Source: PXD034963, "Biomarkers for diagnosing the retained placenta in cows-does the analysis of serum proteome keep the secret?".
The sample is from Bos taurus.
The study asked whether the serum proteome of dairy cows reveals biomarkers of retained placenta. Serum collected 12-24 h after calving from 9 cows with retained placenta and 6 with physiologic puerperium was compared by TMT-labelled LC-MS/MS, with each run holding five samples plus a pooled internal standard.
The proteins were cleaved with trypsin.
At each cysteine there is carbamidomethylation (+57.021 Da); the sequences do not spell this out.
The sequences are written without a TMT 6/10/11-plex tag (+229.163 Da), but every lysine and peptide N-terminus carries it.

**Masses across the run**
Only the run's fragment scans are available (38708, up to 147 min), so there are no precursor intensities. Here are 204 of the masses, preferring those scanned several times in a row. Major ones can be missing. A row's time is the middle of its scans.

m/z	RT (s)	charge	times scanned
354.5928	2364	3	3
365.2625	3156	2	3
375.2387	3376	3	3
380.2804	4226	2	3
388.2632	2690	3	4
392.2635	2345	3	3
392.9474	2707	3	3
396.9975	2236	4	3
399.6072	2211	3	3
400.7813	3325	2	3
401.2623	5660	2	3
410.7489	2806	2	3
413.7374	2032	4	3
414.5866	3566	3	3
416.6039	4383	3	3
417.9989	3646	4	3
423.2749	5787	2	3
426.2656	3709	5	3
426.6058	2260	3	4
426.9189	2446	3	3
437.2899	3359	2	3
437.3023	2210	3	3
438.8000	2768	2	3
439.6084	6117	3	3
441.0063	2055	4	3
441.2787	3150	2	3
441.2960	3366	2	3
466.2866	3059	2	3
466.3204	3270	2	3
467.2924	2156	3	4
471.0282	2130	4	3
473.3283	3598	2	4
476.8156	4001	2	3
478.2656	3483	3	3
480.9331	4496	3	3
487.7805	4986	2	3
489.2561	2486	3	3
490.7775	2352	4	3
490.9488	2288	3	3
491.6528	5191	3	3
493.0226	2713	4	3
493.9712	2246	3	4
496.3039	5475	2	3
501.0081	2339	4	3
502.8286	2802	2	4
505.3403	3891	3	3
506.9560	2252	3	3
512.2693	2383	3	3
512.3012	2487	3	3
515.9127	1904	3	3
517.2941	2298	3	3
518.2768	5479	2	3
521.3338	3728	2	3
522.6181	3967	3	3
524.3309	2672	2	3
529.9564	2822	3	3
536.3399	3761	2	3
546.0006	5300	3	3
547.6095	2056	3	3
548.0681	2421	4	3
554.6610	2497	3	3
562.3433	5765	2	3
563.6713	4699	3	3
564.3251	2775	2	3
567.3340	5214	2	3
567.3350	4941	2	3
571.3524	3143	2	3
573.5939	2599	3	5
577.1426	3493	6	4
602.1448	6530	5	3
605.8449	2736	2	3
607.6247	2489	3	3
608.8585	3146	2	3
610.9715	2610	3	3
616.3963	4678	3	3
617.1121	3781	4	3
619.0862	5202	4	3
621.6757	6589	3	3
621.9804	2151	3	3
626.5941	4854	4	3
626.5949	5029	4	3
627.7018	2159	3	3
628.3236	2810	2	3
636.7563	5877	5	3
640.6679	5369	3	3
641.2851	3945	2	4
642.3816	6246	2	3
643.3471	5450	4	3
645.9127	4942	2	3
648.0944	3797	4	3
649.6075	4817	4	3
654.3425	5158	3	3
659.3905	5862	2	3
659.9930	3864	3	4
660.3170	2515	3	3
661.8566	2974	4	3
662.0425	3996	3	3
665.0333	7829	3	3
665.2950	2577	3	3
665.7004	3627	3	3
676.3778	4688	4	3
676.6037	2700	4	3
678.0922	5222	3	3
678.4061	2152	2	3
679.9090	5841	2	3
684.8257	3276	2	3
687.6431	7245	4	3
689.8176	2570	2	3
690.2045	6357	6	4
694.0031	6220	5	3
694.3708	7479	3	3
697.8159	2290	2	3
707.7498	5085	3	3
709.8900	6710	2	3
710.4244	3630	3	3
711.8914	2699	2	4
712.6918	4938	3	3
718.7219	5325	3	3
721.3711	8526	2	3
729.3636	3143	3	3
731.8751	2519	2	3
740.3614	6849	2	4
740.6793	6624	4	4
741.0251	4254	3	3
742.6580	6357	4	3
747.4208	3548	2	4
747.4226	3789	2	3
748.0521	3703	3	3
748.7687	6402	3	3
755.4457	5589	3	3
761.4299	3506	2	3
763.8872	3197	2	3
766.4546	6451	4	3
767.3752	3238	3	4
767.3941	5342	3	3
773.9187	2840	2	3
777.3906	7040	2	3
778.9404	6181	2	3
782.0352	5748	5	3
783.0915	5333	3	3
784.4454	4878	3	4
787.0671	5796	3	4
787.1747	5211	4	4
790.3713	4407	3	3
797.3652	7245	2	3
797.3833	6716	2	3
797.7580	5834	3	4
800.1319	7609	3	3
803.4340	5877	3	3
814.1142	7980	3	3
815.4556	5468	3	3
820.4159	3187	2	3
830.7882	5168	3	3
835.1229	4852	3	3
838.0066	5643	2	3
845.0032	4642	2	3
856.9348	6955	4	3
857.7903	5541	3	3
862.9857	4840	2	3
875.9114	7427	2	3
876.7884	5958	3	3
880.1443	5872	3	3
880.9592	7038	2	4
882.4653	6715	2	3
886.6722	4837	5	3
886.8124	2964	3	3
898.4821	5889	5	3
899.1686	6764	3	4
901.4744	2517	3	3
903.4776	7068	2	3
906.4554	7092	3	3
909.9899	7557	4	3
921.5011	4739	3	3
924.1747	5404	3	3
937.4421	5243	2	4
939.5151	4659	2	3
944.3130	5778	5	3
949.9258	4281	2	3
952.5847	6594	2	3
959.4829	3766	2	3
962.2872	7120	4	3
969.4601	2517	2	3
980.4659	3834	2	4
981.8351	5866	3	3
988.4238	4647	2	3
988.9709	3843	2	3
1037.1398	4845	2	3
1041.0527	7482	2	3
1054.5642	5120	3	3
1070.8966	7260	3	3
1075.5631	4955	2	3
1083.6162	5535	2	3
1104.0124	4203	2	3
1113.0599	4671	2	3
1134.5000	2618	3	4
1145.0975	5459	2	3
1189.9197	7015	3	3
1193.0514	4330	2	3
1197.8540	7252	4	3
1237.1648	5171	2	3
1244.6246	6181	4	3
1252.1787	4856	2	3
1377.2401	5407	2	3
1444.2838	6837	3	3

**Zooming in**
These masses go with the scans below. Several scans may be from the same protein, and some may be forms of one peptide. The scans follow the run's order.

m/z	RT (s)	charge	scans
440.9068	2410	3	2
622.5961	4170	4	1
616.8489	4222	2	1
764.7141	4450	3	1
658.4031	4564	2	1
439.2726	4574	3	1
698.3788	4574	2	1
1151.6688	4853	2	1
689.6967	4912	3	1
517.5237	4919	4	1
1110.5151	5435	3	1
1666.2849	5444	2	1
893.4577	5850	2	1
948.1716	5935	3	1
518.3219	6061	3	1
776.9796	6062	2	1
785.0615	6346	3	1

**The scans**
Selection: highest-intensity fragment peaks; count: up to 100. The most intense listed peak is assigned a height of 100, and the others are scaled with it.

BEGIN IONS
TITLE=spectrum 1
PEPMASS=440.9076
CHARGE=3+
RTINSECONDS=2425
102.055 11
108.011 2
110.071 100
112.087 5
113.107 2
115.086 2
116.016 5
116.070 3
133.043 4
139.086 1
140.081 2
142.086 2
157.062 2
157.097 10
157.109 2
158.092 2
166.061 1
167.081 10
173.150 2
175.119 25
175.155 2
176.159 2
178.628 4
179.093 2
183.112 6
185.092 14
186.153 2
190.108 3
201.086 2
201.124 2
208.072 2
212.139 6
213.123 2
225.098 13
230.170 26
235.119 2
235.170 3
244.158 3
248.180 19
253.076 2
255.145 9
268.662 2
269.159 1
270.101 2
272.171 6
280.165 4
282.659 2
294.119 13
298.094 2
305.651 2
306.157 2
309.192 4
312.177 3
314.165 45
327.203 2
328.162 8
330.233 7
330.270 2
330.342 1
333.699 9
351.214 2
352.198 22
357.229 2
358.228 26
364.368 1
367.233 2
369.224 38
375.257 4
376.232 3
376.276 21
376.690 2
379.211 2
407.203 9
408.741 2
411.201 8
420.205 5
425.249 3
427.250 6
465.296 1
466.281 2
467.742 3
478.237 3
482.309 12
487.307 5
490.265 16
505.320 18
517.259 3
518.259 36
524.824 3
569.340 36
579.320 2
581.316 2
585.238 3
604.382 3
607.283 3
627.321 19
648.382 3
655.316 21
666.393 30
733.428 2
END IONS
Putative peptide: QCHPSLPPR [99%]
Assignments: 110.071 (Imm-H), 112.087 (Imm-R-NH3), 133.043 (Imm-C(cam)), 157.097 (internal PS-CO), 157.109 (y1-H2O), 158.092 (y1-NH3), 167.081 (internal PS-H2O), 175.119 (y1), 183.112 (internal SL-H2O), 185.092 (internal PS), 201.124 (internal SL), 230.170 (tag ion), 235.119 (internal HP), 255.145 (y2-NH3), 270.101 (internal CH-CO), 272.171 (y2), 298.094 (internal CH), 328.162 (b3++), 330.233 (a1), 333.699 (y6++), 351.214 (y3-H2O), 352.198 (y3-NH3), 358.228 (b1), 369.224 (y3), 376.690 (b4++), 411.201 (b5-H2O++), 420.205 (b5++), 467.742 (b6-H2O++), 482.309 (y4), 490.265 (a2), 518.259 (b2), 569.340 (y5), 627.321 (a3), 648.382 (y6-H2O), 655.316 (b3), 666.393 (y6)

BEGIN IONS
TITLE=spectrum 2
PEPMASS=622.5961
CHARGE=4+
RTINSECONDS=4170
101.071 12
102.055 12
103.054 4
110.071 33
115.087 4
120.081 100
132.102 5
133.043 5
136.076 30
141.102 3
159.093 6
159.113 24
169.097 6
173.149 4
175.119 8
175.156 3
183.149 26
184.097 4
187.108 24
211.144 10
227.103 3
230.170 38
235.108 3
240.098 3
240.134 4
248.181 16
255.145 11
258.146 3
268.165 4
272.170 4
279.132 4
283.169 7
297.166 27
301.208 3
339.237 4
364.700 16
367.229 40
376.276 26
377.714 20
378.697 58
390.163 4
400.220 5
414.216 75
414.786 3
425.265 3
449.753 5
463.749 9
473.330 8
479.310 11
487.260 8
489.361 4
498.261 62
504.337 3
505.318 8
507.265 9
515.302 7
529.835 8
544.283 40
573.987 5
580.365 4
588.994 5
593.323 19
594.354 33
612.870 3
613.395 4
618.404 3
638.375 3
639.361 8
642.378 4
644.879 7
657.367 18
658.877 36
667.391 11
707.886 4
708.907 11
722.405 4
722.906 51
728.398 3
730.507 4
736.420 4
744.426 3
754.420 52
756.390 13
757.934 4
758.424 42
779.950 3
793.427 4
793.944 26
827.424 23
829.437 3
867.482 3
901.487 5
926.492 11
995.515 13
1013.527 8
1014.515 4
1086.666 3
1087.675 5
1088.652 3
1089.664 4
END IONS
Putative peptide: KQLETEEQAAFPLGGASPR [99%]
Assignments: 101.071 (Imm-Q), 102.055 (Imm-E), 120.081 (Imm-F), 175.119 (y1), 230.170 (tag ion), 255.145 (y2-NH3), 268.165 (internal PLG), 272.170 (y2), 377.714 (y8++), 414.786 (b3++), 479.310 (b4++), 487.260 (y5), 529.835 (b5++), 544.283 (y6), 594.354 (b6++), 639.361 (y7-H2O), 657.367 (y7), 658.877 (b7++), 722.906 (b8++), 754.420 (y8), 758.424 (b9++), 793.944 (b10++), 867.482 (b11++), 901.487 (y9)

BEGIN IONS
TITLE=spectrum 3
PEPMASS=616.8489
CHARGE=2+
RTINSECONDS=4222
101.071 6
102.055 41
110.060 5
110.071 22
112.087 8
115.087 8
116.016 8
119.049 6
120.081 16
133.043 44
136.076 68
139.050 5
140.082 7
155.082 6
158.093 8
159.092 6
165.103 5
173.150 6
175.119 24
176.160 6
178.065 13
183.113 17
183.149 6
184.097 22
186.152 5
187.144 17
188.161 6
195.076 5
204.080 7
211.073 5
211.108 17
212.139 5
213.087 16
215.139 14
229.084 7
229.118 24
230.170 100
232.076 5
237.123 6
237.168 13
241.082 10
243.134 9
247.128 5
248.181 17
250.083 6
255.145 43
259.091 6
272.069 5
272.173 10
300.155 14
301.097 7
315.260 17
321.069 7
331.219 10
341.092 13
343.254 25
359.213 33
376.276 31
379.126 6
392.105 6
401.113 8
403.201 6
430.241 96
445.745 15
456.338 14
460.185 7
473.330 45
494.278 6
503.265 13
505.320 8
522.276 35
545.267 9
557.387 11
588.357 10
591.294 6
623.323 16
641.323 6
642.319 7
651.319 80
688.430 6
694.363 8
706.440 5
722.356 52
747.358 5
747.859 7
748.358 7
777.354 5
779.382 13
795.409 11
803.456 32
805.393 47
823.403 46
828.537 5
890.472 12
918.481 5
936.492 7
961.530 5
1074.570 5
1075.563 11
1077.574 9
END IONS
Putative peptide: LLTMN(+0.98)SAPR [99%]
Assignments: 112.087 (Imm-R-NH3), 158.093 (y1-NH3), 175.119 (y1), 230.170 (tag ion), 255.145 (y2-NH3), 272.173 (y2), 315.260 (a1), 343.254 (b1), 430.241 (y4), 456.338 (b2), 545.267 (y5), 557.387 (b3), 688.430 (b4), 777.354 (y7), 803.456 (b5), 961.530 (b7)

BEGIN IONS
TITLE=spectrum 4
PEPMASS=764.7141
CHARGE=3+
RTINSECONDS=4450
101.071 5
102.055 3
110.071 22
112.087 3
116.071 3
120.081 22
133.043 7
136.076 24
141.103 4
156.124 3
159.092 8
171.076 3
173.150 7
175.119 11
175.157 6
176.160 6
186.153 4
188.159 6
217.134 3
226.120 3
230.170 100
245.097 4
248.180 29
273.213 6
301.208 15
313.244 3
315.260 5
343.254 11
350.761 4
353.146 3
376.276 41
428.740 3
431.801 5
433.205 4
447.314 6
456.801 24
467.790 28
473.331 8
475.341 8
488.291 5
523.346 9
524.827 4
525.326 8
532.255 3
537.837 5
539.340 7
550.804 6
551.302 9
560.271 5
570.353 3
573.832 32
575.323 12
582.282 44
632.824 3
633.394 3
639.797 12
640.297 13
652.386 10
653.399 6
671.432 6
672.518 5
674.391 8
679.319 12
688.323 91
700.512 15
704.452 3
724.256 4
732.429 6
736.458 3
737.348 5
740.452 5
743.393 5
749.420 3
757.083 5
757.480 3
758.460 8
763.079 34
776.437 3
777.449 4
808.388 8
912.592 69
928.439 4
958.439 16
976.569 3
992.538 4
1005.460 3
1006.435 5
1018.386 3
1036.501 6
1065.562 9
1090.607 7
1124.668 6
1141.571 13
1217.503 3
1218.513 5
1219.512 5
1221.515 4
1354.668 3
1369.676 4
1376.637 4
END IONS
Putative peptide: IQTVSFAGGPM(+15.99)PQNSPMER [90%]
Assignments: 101.071 (Imm-Q), 102.055 (Imm-E), 112.087 (Imm-R-NH3), 120.081 (Imm-F), 175.119 (y1), 230.170 (tag ion), 315.260 (a1), 343.254 (b1), 532.255 (y4), 671.432 (b4), 740.452 (b5-H2O), 758.460 (b5), 958.439 (y8), 976.569 (b7), 1090.607 (b9)

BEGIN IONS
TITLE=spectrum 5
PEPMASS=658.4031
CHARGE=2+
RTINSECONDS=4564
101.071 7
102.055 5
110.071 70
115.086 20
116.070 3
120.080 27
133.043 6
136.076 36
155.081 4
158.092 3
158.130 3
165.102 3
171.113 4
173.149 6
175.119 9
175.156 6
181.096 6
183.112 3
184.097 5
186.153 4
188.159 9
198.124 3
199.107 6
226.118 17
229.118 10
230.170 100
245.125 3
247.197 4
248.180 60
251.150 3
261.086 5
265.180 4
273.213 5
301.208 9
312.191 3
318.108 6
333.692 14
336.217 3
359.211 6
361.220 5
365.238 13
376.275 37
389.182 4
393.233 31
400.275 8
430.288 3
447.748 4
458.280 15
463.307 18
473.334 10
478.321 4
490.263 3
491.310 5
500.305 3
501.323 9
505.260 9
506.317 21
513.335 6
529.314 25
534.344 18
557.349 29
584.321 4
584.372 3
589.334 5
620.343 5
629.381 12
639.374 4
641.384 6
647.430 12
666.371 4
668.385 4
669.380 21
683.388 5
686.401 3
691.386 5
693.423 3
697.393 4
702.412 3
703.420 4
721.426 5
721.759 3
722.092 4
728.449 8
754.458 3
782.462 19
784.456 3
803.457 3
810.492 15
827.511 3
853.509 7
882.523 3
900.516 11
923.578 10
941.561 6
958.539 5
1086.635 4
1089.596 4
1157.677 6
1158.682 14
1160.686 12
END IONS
Putative peptide: YLYLASK [99%]
Assignments: 136.076 (Imm-Y), 230.170 (tag ion), 365.238 (a1), 376.275 (y1), 393.233 (b1), 463.307 (y2), 478.321 (a2), 506.317 (b2), 534.344 (y3), 641.384 (a3), 647.430 (y4), 669.380 (b3), 782.462 (b4), 810.492 (y5), 853.509 (b5), 923.578 (y6)

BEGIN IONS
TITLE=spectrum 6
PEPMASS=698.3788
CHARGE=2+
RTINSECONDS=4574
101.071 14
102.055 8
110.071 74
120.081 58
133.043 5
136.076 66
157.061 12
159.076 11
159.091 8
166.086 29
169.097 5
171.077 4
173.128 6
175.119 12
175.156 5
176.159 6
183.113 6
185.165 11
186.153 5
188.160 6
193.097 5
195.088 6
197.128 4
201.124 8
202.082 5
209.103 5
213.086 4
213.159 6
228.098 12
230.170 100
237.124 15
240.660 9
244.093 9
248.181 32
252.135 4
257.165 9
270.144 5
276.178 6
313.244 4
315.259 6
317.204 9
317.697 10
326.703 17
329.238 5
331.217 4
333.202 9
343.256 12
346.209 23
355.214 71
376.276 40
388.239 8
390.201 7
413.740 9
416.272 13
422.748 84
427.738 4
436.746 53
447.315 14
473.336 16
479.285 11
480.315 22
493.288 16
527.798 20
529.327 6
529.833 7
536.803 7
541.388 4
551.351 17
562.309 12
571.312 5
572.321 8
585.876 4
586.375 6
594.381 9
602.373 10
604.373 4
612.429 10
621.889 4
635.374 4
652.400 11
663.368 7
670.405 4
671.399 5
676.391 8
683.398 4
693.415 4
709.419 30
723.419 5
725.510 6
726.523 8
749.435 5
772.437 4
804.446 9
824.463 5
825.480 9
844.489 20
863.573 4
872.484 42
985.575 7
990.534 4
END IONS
Putative peptide: LHATGYISSAF [99%]
Assignments: 110.071 (Imm-H), 120.081 (Imm-F), 136.076 (Imm-Y), 159.076 (internal TG), 166.086 (y1), 173.128 (internal IS-CO), 183.113 (internal IS-H2O), 201.124 (internal IS), 209.103 (internal HA), 230.170 (tag ion), 237.124 (y2), 315.259 (a1), 343.256 (b1), 346.209 (b5-H2O++), 355.214 (b5++), 427.738 (b6-H2O++), 436.746 (b6++), 480.315 (b2), 493.288 (b7++), 527.798 (b8-H2O++), 536.803 (b8++), 551.351 (b3), 571.312 (b9-H2O++), 652.400 (b4), 709.419 (b5), 844.489 (a6), 872.484 (b6), 985.575 (b7)

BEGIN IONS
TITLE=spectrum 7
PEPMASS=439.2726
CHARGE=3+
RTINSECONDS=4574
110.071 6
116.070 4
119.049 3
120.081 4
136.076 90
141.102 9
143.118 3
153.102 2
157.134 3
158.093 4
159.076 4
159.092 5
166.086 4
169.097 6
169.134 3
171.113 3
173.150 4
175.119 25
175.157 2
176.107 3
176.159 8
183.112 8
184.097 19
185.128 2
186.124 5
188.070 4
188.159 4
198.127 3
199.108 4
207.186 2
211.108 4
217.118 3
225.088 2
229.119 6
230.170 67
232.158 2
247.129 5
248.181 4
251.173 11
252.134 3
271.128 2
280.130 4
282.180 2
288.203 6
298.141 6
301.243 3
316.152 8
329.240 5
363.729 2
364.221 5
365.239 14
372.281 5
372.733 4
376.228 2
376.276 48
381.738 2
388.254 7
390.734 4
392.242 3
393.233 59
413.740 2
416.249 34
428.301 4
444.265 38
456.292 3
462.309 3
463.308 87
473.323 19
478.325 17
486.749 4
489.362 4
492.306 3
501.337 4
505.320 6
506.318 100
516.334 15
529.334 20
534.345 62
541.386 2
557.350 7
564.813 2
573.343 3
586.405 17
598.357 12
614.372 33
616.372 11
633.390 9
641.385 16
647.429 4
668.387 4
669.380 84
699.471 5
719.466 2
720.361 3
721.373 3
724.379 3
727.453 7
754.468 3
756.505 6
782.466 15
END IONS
The same neutral mass as scan 5, at another charge and at about the same time. The peaks in common include scan 5's b1, b2, b3, b4, y1, y2, y3 and y4.
Putative peptide: YLYLASK [98%]
Assignments: 136.076 (Imm-Y), 157.134 (internal LA-CO), 159.076 (internal AS), 185.128 (internal LA), 230.170 (tag ion), 232.158 (y2++), 365.239 (a1), 376.276 (y1), 393.233 (b1), 463.308 (y2), 478.325 (a2), 506.318 (b2), 516.334 (y3-H2O), 534.345 (y3), 641.385 (a3), 647.429 (y4), 669.380 (b3), 754.468 (a4), 782.466 (b4)

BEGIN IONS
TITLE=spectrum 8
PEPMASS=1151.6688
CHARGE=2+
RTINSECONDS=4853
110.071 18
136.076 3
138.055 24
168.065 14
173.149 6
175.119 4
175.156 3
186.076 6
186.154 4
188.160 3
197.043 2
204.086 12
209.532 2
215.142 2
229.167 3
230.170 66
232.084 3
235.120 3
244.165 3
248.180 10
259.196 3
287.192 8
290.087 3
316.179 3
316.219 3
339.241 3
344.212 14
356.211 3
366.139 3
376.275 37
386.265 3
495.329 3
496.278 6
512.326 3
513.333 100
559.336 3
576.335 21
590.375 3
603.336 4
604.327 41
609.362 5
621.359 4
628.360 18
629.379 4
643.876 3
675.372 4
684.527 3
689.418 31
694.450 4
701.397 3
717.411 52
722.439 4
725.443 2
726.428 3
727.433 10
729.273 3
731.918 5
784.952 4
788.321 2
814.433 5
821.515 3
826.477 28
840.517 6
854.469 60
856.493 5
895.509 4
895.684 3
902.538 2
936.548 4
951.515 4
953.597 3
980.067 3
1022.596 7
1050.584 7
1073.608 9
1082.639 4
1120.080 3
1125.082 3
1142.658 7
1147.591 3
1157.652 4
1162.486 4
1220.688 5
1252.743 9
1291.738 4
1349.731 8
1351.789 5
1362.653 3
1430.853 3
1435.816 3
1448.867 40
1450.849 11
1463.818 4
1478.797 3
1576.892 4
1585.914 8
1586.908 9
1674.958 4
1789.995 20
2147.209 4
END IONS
Putative peptide: GGPYLHPVGLELLVDHK [99%]
Assignments: 110.071 (Imm-H), 136.076 (Imm-Y), 230.170 (tag ion), 235.120 (internal HP), 259.196 (a1), 287.192 (b1), 316.219 (a2), 344.212 (b2), 376.275 (y1), 496.278 (internal PVGLE), 513.333 (y2), 576.335 (a4), 604.327 (b4), 609.362 (internal PVGLEL), 628.360 (y3), 675.372 (b11++), 689.418 (a5), 717.411 (b5), 727.433 (y4), 731.918 (b12++), 784.952 (y12-NH3++), 826.477 (a6), 840.517 (y5), 854.469 (b6), 895.509 (b15++), 951.515 (b7), 953.597 (y6), 980.067 (y15++), 1022.596 (a8), 1050.584 (b8), 1082.639 (y7), 1142.658 (p-H2O++), 1220.688 (b10), 1252.743 (y9), 1349.731 (b11), 1351.789 (y10), 1430.853 (y11-H2O), 1448.867 (y11), 1585.914 (y12), 1586.908 (y12 iso1), 1674.958 (b14), 1789.995 (b15)

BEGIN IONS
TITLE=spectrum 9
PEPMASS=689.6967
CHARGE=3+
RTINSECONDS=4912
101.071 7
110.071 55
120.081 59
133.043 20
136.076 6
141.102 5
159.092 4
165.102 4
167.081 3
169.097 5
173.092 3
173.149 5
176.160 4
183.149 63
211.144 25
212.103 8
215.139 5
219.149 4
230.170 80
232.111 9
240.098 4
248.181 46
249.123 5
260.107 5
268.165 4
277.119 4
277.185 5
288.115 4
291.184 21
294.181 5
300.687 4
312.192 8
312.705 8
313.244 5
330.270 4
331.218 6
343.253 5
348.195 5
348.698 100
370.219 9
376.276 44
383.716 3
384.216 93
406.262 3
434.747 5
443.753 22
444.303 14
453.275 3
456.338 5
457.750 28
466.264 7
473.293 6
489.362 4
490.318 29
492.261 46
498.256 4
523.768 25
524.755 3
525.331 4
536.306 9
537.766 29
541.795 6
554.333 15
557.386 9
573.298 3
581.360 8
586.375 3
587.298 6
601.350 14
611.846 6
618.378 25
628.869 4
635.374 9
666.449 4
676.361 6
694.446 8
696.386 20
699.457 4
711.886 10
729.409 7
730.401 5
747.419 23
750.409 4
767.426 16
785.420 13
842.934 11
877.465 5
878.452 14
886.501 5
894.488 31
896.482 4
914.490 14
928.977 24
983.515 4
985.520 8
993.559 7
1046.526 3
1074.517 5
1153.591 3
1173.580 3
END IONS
Putative peptide: TLHDAFCVFEQNK [99%]
Assignments: 101.071 (Imm-Q), 110.071 (Imm-H), 120.081 (Imm-F), 133.043 (Imm-C(cam)), 230.170 (tag ion), 232.111 (internal CV-CO), 249.123 (internal FE-CO), 260.107 (internal CV), 277.119 (internal FE), 291.184 (b3++), 331.218 (b1), 348.698 (b4++), 376.276 (y1), 384.216 (b5++), 444.303 (b2), 457.750 (b6++), 473.293 (y2-NH3), 490.318 (y2), 537.766 (b7++), 581.360 (b3), 587.298 (b8++), 601.350 (y3-NH3), 618.378 (y3), 696.386 (b4), 729.409 (y4-H2O), 747.419 (y4), 767.426 (b5), 877.465 (y5-NH3), 886.501 (a6), 894.488 (y5), 896.482 (b6-H2O), 914.490 (b6), 993.559 (y6), 1046.526 (a7), 1074.517 (b7), 1153.591 (y7)

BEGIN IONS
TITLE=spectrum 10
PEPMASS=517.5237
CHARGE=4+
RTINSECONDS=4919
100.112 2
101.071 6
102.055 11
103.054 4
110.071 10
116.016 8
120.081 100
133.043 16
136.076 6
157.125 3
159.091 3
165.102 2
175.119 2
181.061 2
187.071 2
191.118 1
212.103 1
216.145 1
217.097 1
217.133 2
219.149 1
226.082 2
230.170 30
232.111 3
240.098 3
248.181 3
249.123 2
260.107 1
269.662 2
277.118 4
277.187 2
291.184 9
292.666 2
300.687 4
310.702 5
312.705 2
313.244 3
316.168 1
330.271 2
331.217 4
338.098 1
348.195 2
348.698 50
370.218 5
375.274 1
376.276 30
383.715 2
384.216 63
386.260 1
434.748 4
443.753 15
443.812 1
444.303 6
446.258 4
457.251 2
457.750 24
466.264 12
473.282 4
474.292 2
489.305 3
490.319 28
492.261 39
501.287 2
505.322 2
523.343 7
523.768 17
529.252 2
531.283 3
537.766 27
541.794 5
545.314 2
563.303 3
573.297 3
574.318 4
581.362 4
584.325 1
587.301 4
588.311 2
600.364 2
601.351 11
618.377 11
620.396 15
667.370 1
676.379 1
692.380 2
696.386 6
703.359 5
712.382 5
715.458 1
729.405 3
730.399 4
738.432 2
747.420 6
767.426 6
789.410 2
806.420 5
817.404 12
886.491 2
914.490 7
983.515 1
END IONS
The same neutral mass as scan 9, at another charge and at about the same time. Recurring here: scan 9's b6, b6++, b7++, b8++, y1, y2, y3 and y4.
Putative peptide: TLHDAFCVFEQNK [99%]
Assignments: 101.071 (Imm-Q), 102.055 (Imm-E), 110.071 (Imm-H), 120.081 (Imm-F), 133.043 (Imm-C(cam)), 187.071 (internal DA), 230.170 (tag ion), 232.111 (internal CV-CO), 249.123 (internal FE-CO), 260.107 (internal CV), 277.118 (internal FE), 291.184 (b3++), 331.217 (b1), 348.698 (b4++), 376.276 (y1), 384.216 (b5++), 444.303 (b2), 457.750 (b6++), 490.319 (y2), 537.766 (b7++), 581.362 (b3), 587.301 (b8++), 600.364 (y3-H2O), 601.351 (y3-NH3), 618.377 (y3), 696.386 (b4), 729.405 (y4-H2O), 730.399 (y4-NH3), 747.420 (y4), 767.426 (b5), 914.490 (b6)

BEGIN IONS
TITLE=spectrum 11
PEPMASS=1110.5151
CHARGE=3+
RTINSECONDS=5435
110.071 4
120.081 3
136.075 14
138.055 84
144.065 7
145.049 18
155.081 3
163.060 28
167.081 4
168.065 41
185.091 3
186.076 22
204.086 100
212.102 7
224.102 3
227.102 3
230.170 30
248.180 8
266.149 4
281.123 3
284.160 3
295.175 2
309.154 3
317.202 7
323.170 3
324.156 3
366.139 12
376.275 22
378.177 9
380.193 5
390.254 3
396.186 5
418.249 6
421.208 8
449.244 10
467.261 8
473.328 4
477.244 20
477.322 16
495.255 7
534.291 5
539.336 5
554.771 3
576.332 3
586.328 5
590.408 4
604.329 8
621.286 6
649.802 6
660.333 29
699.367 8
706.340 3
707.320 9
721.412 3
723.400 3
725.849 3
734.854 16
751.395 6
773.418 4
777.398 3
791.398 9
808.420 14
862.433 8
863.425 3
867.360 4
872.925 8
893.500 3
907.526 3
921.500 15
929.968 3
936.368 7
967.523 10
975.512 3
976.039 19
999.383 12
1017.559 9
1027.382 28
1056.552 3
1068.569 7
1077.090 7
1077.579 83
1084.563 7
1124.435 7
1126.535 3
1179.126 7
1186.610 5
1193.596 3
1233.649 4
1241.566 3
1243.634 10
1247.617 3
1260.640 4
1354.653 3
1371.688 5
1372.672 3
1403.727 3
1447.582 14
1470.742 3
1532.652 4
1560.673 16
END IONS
Putative peptide: STWFGIYYN(+1378.48)ITK [90%]
Assignments: 120.081 (Imm-F), 136.075 (Imm-Y), 138.055 (HexNAc fragment oxonium), 144.065 (HexNAc fragment oxonium), 168.065 (HexNAc-2H2O oxonium), 186.076 (HexNAc-H2O oxonium), 204.086 (HexNAc oxonium), 230.170 (tag ion), 317.202 (b1), 366.139 (HexHexNAc oxonium), 376.275 (y1), 390.254 (a2), 418.249 (b2), 477.322 (y2), 576.332 (a3), 590.408 (y3), 604.329 (b3), 723.400 (a4), 751.395 (b4), 808.420 (b5), 921.500 (b6), 976.039 (Y0++), 1077.579 (Y1++), 1084.563 (b7), 1179.126 (Y2++), 1247.617 (b8)

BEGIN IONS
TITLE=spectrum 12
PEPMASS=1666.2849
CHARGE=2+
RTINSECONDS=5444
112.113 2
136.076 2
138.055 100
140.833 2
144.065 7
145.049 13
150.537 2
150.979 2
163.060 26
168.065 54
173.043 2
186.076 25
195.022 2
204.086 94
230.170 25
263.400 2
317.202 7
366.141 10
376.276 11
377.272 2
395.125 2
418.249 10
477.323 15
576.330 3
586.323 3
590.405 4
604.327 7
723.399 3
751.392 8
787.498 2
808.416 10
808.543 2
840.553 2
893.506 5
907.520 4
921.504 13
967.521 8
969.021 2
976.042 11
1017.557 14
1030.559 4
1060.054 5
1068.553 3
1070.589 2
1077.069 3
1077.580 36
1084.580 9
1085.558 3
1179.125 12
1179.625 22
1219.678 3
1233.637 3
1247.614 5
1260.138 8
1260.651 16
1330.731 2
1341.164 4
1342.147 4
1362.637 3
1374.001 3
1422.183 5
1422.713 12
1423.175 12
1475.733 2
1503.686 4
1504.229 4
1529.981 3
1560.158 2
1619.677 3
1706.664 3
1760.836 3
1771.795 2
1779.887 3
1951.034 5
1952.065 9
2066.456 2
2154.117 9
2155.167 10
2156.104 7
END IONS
Putative peptide: STWFGIYYN(+1378.48)ITK selected as M+2 [90%]
Assignments: 136.076 (Imm-Y), 138.055 (HexNAc fragment oxonium), 144.065 (HexNAc fragment oxonium), 168.065 (HexNAc-2H2O oxonium), 186.076 (HexNAc-H2O oxonium), 204.086 (HexNAc oxonium), 230.170 (tag ion), 317.202 (b1), 366.141 (HexHexNAc oxonium), 376.276 (y1), 418.249 (b2), 477.323 (y2), 576.330 (a3), 586.323 (b3-H2O), 590.405 (y3), 604.327 (b3), 723.399 (a4), 751.392 (b4), 808.416 (b5), 893.506 (a6), 921.504 (b6), 976.042 (Y0++), 1030.559 (y6), 1077.580 (Y1++), 1084.580 (b7), 1179.125 (Y2++), 1179.625 (Y2++ iso1), 1247.614 (b8), 1260.138 (Y3++), 1260.651 (Y3++ iso1), 1330.731 (y9-NH3), 1341.164 (Y4++), 1422.183 (Y5++), 2154.117 (Y1)

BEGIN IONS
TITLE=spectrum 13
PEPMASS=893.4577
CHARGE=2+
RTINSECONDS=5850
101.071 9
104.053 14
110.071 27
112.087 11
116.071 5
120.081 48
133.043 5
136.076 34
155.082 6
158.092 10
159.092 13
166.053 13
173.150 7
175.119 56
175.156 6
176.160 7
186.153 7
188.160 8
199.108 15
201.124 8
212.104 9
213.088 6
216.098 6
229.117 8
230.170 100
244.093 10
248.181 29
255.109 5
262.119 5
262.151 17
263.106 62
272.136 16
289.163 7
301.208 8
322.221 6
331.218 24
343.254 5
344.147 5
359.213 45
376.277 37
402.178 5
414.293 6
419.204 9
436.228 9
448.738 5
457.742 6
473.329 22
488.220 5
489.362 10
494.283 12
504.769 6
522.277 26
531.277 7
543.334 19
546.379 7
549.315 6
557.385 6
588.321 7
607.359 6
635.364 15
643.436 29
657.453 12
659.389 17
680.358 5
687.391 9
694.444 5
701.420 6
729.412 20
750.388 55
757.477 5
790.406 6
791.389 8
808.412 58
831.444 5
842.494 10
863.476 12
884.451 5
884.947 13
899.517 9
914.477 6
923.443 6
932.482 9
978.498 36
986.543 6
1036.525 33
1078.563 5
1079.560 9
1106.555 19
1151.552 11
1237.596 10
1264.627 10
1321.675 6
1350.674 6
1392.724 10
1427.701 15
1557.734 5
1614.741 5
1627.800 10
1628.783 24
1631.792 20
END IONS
Putative peptide: EYLDIDQMIFNR [99%]
Assignments: 101.071 (Imm-Q), 104.053 (Imm-M), 112.087 (Imm-R-NH3), 120.081 (Imm-F), 136.076 (Imm-Y), 158.092 (y1-NH3), 175.119 (y1), 201.124 (internal LD-CO), 216.098 (internal DQ-CO), 229.117 (internal LD), 230.170 (tag ion), 244.093 (internal DQ), 262.119 (internal FN), 272.136 (y2-NH3), 289.163 (y2), 331.218 (a1), 344.147 (internal DID), 359.213 (b1), 419.204 (y3-NH3), 436.228 (y3), 488.220 (internal IDQM), 494.283 (a2), 522.277 (b2), 549.315 (y4), 607.359 (a3), 635.364 (b3), 680.358 (y5), 750.388 (b4), 791.389 (y6-NH3), 808.412 (y6), 863.476 (b5), 884.451 (p-H2O++), 884.947 (p-NH3++), 923.443 (y7), 978.498 (b6), 1036.525 (y8), 1078.563 (a7), 1106.555 (b7), 1151.552 (y9), 1237.596 (b8), 1264.627 (y10), 1350.674 (b9), 1427.701 (y11)

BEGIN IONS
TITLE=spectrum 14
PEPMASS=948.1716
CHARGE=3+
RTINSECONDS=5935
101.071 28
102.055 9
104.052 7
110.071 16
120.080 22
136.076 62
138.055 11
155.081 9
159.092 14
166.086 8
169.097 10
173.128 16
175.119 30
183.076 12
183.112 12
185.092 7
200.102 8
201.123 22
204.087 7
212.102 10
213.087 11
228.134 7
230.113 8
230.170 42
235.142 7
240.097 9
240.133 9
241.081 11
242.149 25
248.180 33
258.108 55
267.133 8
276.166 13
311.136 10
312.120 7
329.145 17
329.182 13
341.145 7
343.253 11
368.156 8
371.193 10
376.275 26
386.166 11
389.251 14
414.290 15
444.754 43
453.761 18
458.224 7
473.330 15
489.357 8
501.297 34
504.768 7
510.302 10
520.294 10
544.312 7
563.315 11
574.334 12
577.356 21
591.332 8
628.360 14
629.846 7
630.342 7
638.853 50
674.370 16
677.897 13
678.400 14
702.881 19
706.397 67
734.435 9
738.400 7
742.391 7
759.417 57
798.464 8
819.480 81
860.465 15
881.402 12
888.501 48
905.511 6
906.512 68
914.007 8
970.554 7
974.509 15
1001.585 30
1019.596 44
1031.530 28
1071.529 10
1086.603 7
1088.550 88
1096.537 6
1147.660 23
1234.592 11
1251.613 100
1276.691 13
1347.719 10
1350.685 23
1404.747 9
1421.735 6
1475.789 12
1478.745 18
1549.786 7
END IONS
Putative peptide: LAYEISLQEAGAVYGGNTP(+15.99)AAMLTR selected as M+1 [75%]; alternatively LAYEISLQEAGAVYGGNTPAAM(+15.99)LTR selected as M+1 [15%]
Assignments (best match): 101.071 (Imm-Q), 102.055 (Imm-E), 104.052 (Imm-M), 136.076 (Imm-Y), 175.119 (y1), 200.102 (internal AGA), 228.134 (internal GAV), 230.170 (tag ion), 240.097 (internal EAG-H2O), 258.108 (internal EAG), 276.166 (y2), 311.136 (internal QEA-H2O), 329.145 (internal QEA), 329.182 (internal SLQ), 343.253 (b1), 371.193 (internal LQE), 386.166 (internal QEAG), 389.251 (y3), 414.290 (b2), 458.224 (internal SLQE), 520.294 (y4), 577.356 (b3), 591.332 (y5), 678.400 (a4), 706.397 (b4), 819.480 (b5), 888.501 (b6-H2O), 906.512 (b6), 1001.585 (b7-H2O), 1019.596 (b7), 1147.660 (b8), 1276.691 (b9), 1347.719 (b10), 1404.747 (b11), 1475.789 (b12)

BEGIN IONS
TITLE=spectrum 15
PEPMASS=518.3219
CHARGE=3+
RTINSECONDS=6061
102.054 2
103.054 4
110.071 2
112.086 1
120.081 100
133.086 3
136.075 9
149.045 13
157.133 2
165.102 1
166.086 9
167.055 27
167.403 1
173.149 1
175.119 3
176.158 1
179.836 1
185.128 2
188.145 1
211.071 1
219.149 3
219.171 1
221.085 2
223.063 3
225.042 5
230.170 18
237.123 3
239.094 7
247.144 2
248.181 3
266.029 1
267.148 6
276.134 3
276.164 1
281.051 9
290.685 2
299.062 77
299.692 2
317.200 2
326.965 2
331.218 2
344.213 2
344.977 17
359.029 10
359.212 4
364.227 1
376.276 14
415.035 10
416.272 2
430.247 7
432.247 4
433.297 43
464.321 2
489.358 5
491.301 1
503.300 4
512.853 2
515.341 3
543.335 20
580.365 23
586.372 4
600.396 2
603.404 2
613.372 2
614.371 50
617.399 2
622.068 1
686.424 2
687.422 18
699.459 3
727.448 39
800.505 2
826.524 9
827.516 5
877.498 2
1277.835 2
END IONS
Putative peptide: EALAIVFFGK [99%]
Assignments: 102.054 (Imm-E), 120.081 (Imm-F), 157.133 (internal AL-CO), 185.128 (internal AL), 219.149 (internal VF-CO), 230.170 (tag ion), 247.144 (internal VF), 290.685 (y3++), 331.218 (a1), 359.212 (b1), 376.276 (y1), 416.272 (y2-NH3), 430.247 (b2), 433.297 (y2), 515.341 (a3), 543.335 (b3), 580.365 (y3), 586.372 (a4), 614.371 (b4), 699.459 (a5), 727.448 (b5), 826.524 (b6)

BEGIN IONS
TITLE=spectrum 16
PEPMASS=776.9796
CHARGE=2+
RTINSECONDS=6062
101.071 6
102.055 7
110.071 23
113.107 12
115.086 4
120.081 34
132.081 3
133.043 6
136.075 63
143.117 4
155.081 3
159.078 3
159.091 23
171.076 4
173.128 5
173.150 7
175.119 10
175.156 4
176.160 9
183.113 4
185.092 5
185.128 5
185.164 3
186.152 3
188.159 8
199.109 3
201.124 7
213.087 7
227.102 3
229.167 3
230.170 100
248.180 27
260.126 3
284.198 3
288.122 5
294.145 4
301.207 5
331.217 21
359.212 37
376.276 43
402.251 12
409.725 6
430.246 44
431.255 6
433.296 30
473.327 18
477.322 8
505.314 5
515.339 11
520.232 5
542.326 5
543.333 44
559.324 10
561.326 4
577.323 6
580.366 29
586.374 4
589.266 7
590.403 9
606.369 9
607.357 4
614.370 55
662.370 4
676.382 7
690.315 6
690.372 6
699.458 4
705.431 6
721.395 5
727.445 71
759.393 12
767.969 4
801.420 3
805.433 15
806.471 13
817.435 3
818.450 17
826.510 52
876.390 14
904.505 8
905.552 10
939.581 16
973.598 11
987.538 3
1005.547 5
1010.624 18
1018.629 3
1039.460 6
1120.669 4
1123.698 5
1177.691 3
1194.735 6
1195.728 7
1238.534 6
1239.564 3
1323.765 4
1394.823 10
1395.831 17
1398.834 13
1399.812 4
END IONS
Same neutral mass as scan 15, in a different charge state and at about the same time. The peaks in common include scan 15's b2, b3, b4, b5, b6, y1, y2 and y3.
Putative peptide: EALAIVFFGK [99%]
Assignments: 102.055 (Imm-E), 120.081 (Imm-F), 185.128 (internal AL), 230.170 (tag ion), 284.198 (internal AIV), 331.217 (a1), 359.212 (b1), 376.276 (y1), 402.251 (a2), 430.246 (b2), 433.296 (y2), 515.339 (a3), 543.333 (b3), 580.366 (y3), 586.374 (a4), 614.370 (b4), 699.458 (a5), 727.445 (b5), 767.969 (p-H2O++), 826.510 (b6), 939.581 (y6), 973.598 (b7), 1010.624 (y7), 1120.669 (b8), 1123.698 (y8), 1177.691 (b9), 1194.735 (y9)

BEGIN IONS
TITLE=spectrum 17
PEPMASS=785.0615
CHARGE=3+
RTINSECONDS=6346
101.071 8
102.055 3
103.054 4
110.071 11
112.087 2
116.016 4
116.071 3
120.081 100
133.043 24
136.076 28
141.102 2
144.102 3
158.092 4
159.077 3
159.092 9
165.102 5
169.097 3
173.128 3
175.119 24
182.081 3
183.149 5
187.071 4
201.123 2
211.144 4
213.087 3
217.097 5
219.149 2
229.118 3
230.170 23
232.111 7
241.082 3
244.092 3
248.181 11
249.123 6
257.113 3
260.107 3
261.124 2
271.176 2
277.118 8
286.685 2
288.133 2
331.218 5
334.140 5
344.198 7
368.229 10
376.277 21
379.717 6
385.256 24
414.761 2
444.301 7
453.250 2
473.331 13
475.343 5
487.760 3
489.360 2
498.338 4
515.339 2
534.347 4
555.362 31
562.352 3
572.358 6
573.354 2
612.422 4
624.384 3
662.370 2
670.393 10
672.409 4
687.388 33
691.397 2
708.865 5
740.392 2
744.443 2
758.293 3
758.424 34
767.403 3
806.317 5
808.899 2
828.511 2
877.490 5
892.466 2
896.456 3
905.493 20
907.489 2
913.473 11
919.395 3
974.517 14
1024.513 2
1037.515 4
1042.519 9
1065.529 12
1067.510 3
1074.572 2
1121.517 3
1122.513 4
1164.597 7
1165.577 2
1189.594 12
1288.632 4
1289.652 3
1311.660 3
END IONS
Putative peptide: TLQDAFCVFEENN(+0.98)GLPLR [99%]
Assignments: 101.071 (Imm-Q), 102.055 (Imm-E), 112.087 (Imm-R-NH3), 120.081 (Imm-F), 133.043 (Imm-C(cam)), 158.092 (y1-NH3), 159.077 (internal DA-CO), 175.119 (y1), 183.149 (internal LP-CO), 187.071 (internal DA), 211.144 (internal LP), 230.170 (tag ion), 232.111 (internal CV-CO), 244.092 (internal QD), 249.123 (internal FE-CO), 260.107 (internal CV), 271.176 (y2-NH3), 277.118 (internal FE), 331.218 (b1), 334.140 (internal DAF), 368.229 (y3-NH3), 385.256 (y3), 444.301 (b2), 498.338 (y4), 555.362 (y5), 572.358 (b3), 670.393 (y6), 687.388 (b4), 758.424 (b5), 767.403 (y7-NH3), 896.456 (y8-NH3), 905.493 (b6), 913.473 (y8), 1024.513 (y9-H2O), 1042.519 (y9), 1065.529 (b7), 1164.597 (b8), 1189.594 (y10), 1311.660 (b9)

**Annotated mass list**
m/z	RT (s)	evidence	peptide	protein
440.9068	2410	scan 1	QCHPSLPPR	Primary amine oxidase, liver isozyme (Q29437)
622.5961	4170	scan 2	KQLETEEQAAFPLGGASPR	Primary amine oxidase, liver isozyme (Q29437) (or a close relative)
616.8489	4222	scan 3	LLTMN(+0.98)SAPR	Primary amine oxidase, liver isozyme (Q29437)
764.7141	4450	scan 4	IQTVSFAGGPM(+15.99)PQNSPMER	Primary amine oxidase, liver isozyme (Q29437)
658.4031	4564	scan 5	YLYLASK	Primary amine oxidase, liver isozyme (Q29437) (or a close relative)
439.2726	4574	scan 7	YLYLASK	Primary amine oxidase, liver isozyme (Q29437) (or a close relative)
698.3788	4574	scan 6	LHATGYISSAF	Primary amine oxidase, liver isozyme (Q29437)
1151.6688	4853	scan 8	GGPYLHPVGLELLVDHK	Primary amine oxidase, liver isozyme (Q29437)
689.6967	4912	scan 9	TLHDAFCVFEQNK	Primary amine oxidase, liver isozyme (Q29437) (or a close relative)
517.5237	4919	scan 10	TLHDAFCVFEQNK	Primary amine oxidase, liver isozyme (Q29437) (or a close relative)
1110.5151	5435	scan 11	STWFGIYYN(+1378.48)ITK	Primary amine oxidase, liver isozyme (Q29437)
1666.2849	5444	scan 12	STWFGIYYN(+1378.48)ITK selected as M+2	Primary amine oxidase, liver isozyme (Q29437)
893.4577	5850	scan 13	EYLDIDQMIFNR	Primary amine oxidase, liver isozyme (Q29437) (or a close relative)
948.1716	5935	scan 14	LAYEISLQEAGAVYGGNTP(+15.99)AAMLTR selected as M+1 (site uncertain)	Primary amine oxidase, liver isozyme (Q29437)
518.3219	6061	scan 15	EALAIVFFGK	a variant or close relative of Primary amine oxidase, liver isozyme (Q29437)
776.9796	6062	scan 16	EALAIVFFGK	a variant or close relative of Primary amine oxidase, liver isozyme (Q29437)
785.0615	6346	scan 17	TLQDAFCVFEENN(+0.98)GLPLR	a variant or close relative of Primary amine oxidase, liver isozyme (Q29437)

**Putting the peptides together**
- Scans 1, 2, 3, 4, 5, 6, 7, 8, 9, 10, 11, 12, 13, 14, 15, 16 and 17: 13 peptides of Primary amine oxidase, liver isozyme (Q29437) or of its close relatives.